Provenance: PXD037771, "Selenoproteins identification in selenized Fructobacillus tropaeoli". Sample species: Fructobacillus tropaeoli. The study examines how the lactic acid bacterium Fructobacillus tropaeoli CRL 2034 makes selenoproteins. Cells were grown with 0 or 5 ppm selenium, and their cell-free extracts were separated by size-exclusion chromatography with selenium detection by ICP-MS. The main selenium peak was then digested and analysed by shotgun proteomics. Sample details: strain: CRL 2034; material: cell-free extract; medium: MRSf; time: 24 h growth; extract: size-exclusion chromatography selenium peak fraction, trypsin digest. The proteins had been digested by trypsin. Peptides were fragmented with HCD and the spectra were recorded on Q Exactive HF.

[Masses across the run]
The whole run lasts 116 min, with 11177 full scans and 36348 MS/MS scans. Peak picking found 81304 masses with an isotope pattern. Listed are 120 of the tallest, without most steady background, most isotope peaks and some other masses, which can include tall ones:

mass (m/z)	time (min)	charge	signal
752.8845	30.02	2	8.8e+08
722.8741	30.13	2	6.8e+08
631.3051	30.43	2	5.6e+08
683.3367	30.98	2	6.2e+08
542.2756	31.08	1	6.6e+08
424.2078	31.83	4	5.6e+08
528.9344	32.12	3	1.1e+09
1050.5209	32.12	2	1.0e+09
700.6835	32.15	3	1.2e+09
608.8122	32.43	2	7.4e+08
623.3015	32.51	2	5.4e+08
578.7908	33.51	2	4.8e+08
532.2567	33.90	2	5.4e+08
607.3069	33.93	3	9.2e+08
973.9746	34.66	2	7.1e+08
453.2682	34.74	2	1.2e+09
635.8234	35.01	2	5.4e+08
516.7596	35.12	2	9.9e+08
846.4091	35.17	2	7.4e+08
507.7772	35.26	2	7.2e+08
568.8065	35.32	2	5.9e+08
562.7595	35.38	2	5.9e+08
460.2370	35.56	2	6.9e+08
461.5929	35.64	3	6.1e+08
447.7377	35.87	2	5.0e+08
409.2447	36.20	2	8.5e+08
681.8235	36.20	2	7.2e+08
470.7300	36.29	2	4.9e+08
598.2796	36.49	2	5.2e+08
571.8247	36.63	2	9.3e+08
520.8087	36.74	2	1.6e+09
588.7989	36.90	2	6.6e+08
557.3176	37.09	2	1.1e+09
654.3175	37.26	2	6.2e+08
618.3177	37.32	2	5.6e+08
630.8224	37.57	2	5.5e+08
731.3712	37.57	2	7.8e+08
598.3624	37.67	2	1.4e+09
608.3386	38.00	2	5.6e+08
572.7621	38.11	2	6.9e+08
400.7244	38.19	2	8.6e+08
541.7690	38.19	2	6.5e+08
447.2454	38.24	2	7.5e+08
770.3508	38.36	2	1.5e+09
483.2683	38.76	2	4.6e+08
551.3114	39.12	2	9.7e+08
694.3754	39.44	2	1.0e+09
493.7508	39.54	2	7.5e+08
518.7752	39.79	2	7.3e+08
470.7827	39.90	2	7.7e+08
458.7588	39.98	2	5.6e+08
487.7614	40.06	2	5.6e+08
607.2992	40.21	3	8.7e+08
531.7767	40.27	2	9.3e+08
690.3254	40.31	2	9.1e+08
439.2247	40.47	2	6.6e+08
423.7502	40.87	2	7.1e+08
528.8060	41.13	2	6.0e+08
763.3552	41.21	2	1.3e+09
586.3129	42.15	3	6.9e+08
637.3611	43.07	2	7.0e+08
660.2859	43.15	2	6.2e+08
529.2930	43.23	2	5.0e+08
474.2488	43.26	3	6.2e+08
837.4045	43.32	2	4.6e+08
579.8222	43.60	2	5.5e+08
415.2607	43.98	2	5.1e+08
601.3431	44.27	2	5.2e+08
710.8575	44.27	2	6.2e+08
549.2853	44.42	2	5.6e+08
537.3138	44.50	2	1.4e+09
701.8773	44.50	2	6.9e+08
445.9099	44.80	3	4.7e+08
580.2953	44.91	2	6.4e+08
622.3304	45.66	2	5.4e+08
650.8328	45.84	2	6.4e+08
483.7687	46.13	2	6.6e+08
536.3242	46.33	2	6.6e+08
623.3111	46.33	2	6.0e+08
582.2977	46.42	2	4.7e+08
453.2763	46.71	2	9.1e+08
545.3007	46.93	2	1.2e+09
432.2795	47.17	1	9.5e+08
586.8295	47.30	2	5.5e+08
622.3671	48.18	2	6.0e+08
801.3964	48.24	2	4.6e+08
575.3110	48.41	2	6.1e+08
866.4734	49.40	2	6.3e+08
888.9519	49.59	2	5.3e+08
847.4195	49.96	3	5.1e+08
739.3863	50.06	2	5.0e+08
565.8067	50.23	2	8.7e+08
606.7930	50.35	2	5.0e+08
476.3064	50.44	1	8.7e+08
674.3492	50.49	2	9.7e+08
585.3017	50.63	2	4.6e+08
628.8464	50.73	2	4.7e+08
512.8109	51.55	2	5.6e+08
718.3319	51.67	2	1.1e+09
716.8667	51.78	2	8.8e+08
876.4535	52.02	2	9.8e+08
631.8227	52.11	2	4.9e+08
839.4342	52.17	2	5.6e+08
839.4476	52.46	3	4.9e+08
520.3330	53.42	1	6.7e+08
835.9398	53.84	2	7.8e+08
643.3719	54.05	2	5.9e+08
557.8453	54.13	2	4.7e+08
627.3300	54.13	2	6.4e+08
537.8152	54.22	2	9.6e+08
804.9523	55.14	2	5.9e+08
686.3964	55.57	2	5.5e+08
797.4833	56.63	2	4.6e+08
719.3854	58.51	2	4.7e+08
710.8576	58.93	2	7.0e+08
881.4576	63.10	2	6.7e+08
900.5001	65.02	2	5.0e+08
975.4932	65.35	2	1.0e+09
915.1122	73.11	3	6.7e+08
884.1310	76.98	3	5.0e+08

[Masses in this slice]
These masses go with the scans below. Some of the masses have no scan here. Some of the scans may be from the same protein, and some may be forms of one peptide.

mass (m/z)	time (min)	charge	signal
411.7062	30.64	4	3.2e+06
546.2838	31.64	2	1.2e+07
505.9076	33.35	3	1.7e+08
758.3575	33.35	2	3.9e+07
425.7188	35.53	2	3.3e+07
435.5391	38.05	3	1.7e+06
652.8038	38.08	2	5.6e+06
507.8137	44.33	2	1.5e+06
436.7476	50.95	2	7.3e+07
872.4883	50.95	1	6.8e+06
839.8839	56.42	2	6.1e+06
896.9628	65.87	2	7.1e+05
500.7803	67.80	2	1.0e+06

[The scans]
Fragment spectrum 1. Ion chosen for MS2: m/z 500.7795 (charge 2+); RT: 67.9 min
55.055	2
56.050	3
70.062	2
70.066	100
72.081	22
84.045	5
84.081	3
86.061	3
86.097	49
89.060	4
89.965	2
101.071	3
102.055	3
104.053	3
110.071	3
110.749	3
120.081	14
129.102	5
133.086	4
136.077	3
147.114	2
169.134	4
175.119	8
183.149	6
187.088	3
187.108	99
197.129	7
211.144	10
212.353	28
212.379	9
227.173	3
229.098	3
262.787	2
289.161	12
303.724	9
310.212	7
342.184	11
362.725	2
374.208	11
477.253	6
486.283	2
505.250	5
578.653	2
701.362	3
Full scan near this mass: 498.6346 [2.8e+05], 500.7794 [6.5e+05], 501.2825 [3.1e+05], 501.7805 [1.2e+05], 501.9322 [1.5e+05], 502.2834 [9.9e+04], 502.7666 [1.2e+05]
Peak labels: Imm-P 70.07, Imm-V 72.08, Imm-L/I 86.10, Imm-M 104.05, Imm-Y 136.08, PV-28 internal 169.13, PL-28 internal 183.15, y2 187.11, PV internal 197.13, PL internal 211.14, b2 229.10, PVL internal 310.21, b3 342.18, PLY internal 374.21, a4 477.25, b4 505.25, b6 701.36
Candidates:
* MPLYPVLPA (fairly confident)

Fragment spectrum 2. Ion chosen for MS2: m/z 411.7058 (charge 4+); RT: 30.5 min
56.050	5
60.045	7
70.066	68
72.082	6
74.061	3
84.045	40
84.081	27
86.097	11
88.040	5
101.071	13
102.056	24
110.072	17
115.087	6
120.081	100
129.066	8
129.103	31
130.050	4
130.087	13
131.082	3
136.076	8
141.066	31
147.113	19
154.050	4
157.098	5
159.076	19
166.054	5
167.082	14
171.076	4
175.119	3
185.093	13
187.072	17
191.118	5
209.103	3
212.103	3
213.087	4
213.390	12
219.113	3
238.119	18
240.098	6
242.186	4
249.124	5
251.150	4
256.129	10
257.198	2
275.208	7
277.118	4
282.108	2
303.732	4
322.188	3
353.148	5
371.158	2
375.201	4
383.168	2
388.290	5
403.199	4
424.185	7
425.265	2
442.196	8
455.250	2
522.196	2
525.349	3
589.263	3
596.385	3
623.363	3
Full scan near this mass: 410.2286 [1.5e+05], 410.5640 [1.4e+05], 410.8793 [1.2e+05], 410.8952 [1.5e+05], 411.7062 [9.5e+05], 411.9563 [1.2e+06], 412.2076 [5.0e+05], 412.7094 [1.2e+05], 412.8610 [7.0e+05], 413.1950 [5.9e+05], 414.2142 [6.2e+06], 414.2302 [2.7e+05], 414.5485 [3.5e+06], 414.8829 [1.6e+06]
Peak labels: Imm-S 60.05, Imm-P 70.07, y1^2 74.06, Imm-E-18 84.05, Imm-K-17 84.08, Imm-L/I 86.10, Imm-D 88.04, Imm-Q 101.07, Imm-E 102.06, Imm-H 110.07, Imm-F 120.08, y1-18 129.10, y1-17 130.09, y1 147.11, PS-28 internal 157.10, a2 159.08, PS-18 internal 167.08, PS internal 185.09, b2 187.07, AF-28 internal 191.12, AH internal 209.10, DP internal 213.09, AF internal 219.11, LK internal 242.19, FE-28 internal 249.12, HL internal 251.15, a3 256.13, y2-18 257.20, y2 275.21, FE internal 277.12, AHL internal 322.19, b4-18 353.15, b4 371.16, y3 388.29, PSAF internal 403.20, b5-18 424.19, b5 442.20, y8-17^2 455.25, y4 525.35, b6 589.26, y5 596.39
Candidates:
* ADPSAFEQSDAHLKK (confident)

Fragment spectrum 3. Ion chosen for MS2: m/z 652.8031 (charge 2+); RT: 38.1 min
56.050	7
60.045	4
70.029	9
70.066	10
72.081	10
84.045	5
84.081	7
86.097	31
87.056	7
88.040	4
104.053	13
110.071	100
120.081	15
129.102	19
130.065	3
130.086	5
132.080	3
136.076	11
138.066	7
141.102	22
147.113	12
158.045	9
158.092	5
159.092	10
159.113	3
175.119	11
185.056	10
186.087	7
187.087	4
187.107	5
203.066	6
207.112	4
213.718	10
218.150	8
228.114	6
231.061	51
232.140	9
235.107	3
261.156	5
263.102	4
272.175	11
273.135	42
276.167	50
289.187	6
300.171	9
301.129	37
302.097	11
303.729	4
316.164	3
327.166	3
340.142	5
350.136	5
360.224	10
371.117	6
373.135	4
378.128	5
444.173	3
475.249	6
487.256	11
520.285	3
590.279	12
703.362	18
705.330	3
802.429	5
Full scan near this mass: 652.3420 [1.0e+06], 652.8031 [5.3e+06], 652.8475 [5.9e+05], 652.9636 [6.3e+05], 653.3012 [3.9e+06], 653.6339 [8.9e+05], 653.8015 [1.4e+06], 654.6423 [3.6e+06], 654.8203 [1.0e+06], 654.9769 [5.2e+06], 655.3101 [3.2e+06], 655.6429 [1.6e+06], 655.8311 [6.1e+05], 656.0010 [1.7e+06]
Peak labels: Imm-E-18 84.05, Imm-L/I 86.10, Imm-D 88.04, Imm-H 110.07, Imm-Y 136.08, y1-17 158.09, Imm-W 159.09, y1 175.12, LW-28 internal 272.18, a2 273.14, y2 276.17, LW internal 300.17, b2 301.13, b3-18 340.14, YGE internal 350.14, y5 705.33
Candidates:
* HYGELWQDTR (fairly confident)

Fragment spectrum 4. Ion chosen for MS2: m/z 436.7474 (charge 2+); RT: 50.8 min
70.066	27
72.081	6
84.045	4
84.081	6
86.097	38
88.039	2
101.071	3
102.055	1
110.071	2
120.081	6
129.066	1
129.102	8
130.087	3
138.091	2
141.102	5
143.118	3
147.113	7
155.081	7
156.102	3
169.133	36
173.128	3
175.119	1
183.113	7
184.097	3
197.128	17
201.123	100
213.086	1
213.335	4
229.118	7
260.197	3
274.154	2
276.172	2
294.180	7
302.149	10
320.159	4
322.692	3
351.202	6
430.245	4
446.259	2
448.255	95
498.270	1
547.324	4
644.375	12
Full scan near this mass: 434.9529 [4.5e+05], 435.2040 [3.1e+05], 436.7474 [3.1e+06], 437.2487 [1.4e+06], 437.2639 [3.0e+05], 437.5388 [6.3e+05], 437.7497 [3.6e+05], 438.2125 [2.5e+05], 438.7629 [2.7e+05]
Peak labels: Imm-P 70.07, Imm-V 72.08, Imm-K-17 84.08, Imm-L/I 86.10, a1 88.04, Imm-F 120.08, y1-18 129.10, y1-17 130.09, y1 147.11, PG internal 155.08, PV-28 internal 169.13, PV internal 197.13, a2 201.12, b2 229.12, y2-18 276.17, y2 294.18, PGF internal 302.15, y6^2 322.69, y3 351.20, y4-18 430.25, y4 448.26, PVPGF internal 498.27, y5 547.32, y6 644.38
Candidates:
* DLPVPGFK (confident)

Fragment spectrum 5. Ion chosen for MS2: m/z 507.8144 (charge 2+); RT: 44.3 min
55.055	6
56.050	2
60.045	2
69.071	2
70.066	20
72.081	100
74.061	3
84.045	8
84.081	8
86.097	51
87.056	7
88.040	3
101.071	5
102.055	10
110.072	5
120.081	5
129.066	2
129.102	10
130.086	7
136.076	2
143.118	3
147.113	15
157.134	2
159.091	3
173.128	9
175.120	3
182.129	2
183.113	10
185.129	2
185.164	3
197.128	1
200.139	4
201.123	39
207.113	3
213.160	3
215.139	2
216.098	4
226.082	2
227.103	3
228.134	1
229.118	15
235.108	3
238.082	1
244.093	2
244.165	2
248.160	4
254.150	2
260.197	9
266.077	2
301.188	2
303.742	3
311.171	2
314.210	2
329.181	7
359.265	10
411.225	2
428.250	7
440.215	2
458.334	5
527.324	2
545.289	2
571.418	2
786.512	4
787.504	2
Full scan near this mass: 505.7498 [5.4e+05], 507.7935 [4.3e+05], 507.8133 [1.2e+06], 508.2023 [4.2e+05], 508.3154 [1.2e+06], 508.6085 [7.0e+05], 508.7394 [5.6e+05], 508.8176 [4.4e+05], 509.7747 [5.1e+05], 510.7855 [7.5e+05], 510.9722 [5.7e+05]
Peak labels: Imm-V 72.08, Imm-T 74.06, Imm-E-18 84.05, Imm-K-17 84.08, Imm-L/I 86.10, Imm-N 87.06, Imm-E 102.06, y1-18 129.10, y1-17 130.09, y1 147.11, LV-28 internal 185.16, TL-18 internal 197.13, a2 201.12, LV internal 213.16, TL internal 215.14, NT internal 216.10, EN-18 internal 226.08, b2 229.12, EN internal 244.09, y2 260.20, NTL-18 internal 311.17, TLV internal 314.21, NTL internal 329.18, y3 359.27, NTLV internal 428.25, y4 458.33, y5 571.42, y7 786.51
Candidates:
* VENTLVVLK (confident)

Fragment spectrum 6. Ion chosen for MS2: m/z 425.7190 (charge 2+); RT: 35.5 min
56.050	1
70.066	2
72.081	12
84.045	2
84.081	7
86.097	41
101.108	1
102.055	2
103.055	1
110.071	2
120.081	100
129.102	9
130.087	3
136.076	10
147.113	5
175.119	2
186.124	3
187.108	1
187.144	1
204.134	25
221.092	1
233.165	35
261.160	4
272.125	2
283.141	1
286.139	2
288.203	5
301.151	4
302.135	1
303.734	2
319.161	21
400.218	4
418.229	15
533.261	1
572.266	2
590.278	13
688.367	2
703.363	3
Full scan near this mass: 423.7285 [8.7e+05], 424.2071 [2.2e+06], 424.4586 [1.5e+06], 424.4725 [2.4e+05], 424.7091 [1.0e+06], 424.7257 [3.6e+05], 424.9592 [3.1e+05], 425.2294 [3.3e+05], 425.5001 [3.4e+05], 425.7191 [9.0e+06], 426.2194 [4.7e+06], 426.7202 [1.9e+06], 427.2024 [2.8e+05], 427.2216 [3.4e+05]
Peak labels: Imm-V 72.08, Imm-K-17 84.08, Imm-L/I 86.10, Imm-K 101.11, Imm-F 120.08, y1-18 129.10, y1-17 130.09, y1 147.11, y2-18 186.12, y2-17 187.11, y2 204.13, a2 233.17, b2 261.16, GDV internal 272.13, LGD internal 286.14, y3-18 301.15, y3-17 302.14, y3 319.16, y4-18 400.22, y4 418.23, y5 533.26, y6-18 572.27, y6 590.28, y7 703.36
Candidates:
* FLGDVN[Deamidated]GK (confident)

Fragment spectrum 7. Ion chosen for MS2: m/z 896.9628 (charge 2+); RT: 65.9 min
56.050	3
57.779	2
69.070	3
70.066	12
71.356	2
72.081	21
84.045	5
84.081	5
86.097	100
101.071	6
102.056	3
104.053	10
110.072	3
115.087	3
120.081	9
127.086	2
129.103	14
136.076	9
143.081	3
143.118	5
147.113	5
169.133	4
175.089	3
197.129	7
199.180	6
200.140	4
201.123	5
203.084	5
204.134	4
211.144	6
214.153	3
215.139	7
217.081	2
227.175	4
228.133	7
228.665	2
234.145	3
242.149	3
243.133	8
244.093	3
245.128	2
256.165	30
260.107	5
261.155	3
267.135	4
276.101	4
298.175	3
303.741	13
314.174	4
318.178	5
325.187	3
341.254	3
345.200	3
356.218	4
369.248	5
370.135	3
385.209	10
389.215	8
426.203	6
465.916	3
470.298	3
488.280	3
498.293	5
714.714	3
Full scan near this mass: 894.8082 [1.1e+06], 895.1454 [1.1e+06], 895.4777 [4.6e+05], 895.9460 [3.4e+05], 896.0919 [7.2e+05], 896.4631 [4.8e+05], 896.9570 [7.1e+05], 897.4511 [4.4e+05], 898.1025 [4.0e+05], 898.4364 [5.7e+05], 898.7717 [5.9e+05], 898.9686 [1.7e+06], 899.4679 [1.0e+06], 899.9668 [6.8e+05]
Peak labels: none
Candidates: not identified

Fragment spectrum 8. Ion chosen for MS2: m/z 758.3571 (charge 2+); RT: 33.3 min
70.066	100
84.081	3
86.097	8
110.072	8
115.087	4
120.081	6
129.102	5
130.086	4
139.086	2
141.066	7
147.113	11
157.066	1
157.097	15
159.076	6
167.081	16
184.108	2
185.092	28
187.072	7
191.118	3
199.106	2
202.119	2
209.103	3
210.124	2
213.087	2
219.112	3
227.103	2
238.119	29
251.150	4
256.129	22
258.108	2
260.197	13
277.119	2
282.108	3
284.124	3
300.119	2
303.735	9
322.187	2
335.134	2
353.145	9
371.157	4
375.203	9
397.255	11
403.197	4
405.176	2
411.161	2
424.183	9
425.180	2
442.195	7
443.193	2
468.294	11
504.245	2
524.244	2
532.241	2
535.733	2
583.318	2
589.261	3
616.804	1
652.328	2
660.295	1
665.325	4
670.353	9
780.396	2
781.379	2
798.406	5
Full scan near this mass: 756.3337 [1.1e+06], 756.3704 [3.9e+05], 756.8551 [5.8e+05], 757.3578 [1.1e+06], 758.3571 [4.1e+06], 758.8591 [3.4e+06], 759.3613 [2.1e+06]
Against scan 2, this peptide measures about 128.09 Da lighter. Shared peaks include scan 2's b2, b4, b5, b6 and y1. Shifted by that mass: that scan's y3 to 260.20 (y2 here), y4 to 397.26 (y3 here), y5 to 468.29 (y4 here).
Peak labels: Imm-P 70.07, Imm-K-17 84.08, Imm-L/I 86.10, Imm-H 110.07, Imm-F 120.08, y1-18 129.10, y1-17 130.09, y1 147.11, PS-28 internal 157.10, a2 159.08, PS-18 internal 167.08, PS internal 185.09, b2 187.07, AF-28 internal 191.12, AH internal 209.10, DP internal 213.09, AF internal 219.11, HL internal 251.15, a3 256.13, EQ internal 258.11, y2 260.20, FE internal 277.12, DPS-18 internal 282.11, b3 284.12, DPS internal 300.12, AHL internal 322.19, b4-18 353.15, b4 371.16, y3 397.26, PSAF internal 403.20, FEQ internal 405.18, SDAH internal 411.16, b5-18 424.18, b5 442.20, y4 468.29, PSAFE internal 532.24, y5 583.32, b6 589.26, y11^2 616.80, PSAFEQ internal 660.30, y12^2 665.33, y6 670.35, y7-18 780.40, y7-17 781.38, y7 798.41
Candidates:
* ADPSAFEQSDAHLK (confident)

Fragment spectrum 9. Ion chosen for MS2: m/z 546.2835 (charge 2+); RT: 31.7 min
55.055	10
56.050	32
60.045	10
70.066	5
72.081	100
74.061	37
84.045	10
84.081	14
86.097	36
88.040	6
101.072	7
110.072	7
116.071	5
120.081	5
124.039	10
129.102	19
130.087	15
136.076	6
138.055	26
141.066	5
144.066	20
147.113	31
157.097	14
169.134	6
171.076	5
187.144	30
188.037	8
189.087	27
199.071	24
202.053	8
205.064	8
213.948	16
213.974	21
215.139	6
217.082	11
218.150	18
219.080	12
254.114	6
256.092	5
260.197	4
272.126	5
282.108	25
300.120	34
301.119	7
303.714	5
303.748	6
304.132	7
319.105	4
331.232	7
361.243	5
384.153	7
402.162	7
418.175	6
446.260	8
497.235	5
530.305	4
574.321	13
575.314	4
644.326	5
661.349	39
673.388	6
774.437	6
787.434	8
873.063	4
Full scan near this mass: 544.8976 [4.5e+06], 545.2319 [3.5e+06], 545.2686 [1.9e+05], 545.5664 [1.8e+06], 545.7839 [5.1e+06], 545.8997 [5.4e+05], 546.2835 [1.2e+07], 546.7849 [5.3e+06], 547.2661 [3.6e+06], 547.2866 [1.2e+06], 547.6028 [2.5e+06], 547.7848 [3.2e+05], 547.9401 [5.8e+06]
Peak labels: none
Candidates: no peptide assigned

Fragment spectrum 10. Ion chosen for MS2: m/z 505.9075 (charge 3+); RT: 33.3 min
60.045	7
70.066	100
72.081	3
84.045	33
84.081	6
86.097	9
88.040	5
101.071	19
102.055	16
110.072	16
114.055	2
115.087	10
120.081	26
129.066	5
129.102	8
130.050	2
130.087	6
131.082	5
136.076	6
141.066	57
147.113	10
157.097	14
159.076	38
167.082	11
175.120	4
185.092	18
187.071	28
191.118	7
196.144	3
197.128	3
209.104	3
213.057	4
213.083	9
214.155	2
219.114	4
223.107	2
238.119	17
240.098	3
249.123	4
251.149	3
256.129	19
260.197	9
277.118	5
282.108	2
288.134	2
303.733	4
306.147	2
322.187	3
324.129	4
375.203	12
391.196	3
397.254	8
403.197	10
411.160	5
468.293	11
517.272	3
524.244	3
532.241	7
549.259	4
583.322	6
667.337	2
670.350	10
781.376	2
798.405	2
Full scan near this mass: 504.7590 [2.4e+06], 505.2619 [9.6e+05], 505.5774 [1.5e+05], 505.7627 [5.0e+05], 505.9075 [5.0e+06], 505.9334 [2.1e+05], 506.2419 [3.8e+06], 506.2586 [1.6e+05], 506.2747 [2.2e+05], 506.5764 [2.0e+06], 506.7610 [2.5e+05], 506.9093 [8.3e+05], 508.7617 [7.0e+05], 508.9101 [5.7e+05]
The same neutral mass as scan 8, at another charge and at about the same time. Shared peaks include scan 8's b2, y1, y2, y3, y4, y5, y6 and y7.
Peak labels: Imm-S 60.05, Imm-P 70.07, Imm-E-18 84.05, Imm-K-17 84.08, Imm-L/I 86.10, Imm-D 88.04, Imm-Q 101.07, Imm-E 102.06, Imm-H 110.07, Imm-F 120.08, y1-18 129.10, y1-17 130.09, y1 147.11, PS-28 internal 157.10, a2 159.08, PS-18 internal 167.08, PS internal 185.09, b2 187.07, AF-28 internal 191.12, AH internal 209.10, AF internal 219.11, FE-28 internal 249.12, HL internal 251.15, a3 256.13, y2 260.20, FE internal 277.12, SAF-18 internal 288.13, SAF internal 306.15, AHL internal 322.19, DAH internal 324.13, y7-17^2 391.20, y3 397.25, PSAF internal 403.20, SDAH internal 411.16, y4 468.29, PSAFE internal 532.24, y5 583.32, y6 670.35, y7-17 781.38, y7 798.41
Candidates:
* ADPSAFEQSDAHLK (confident)

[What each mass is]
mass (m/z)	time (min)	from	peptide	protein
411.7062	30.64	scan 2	ADPSAFEQSDAHLKK	Amino acid:H+ symporter family (PotE) (A0ABN9YW88)
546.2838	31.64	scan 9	unknown	-
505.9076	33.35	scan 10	ADPSAFEQSDAHLK	Amino acid:H+ symporter family (PotE) (A0ABN9YW88)
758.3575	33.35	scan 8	ADPSAFEQSDAHLK	Amino acid:H+ symporter family (PotE) (A0ABN9YW88)
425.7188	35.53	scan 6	FLGDVN[Deamidated]GK	Amino acid:H+ symporter family (PotE) (A0ABN9YW88)
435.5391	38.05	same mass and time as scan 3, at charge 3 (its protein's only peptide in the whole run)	HYGELWQDTR	Permease component II (PotC) (A0A3F3H0B4) (rests on one peptide)
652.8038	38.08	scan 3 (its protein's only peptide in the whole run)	HYGELWQDTR	Permease component II (PotC) (A0A3F3H0B4) (rests on one peptide)
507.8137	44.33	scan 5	VENTLVVLK	Amino acid:H+ symporter family (PotE) (A0ABN9YW88)
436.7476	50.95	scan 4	DLPVPGFK	Amino acid:H+ symporter family (PotE) (A0ABN9YW88)
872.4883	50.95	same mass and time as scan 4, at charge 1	DLPVPGFK	Amino acid:H+ symporter family (PotE) (A0ABN9YW88)
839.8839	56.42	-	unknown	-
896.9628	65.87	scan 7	unknown	-
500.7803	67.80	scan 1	MPLYPVLPA	Amino acid:H+ symporter family (PotE) (A0ABN9YW88)

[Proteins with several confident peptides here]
- Scans 1, 2, 4, 5, 6, 8 and 10: 6 peptides of Amino acid:H+ symporter family (PotE) (R53137_KAKDMLNK_01269, A0ABN9YW88). These scans cover residues 14-28, 186-194, 353-360 and 415-431 of its 475 residues.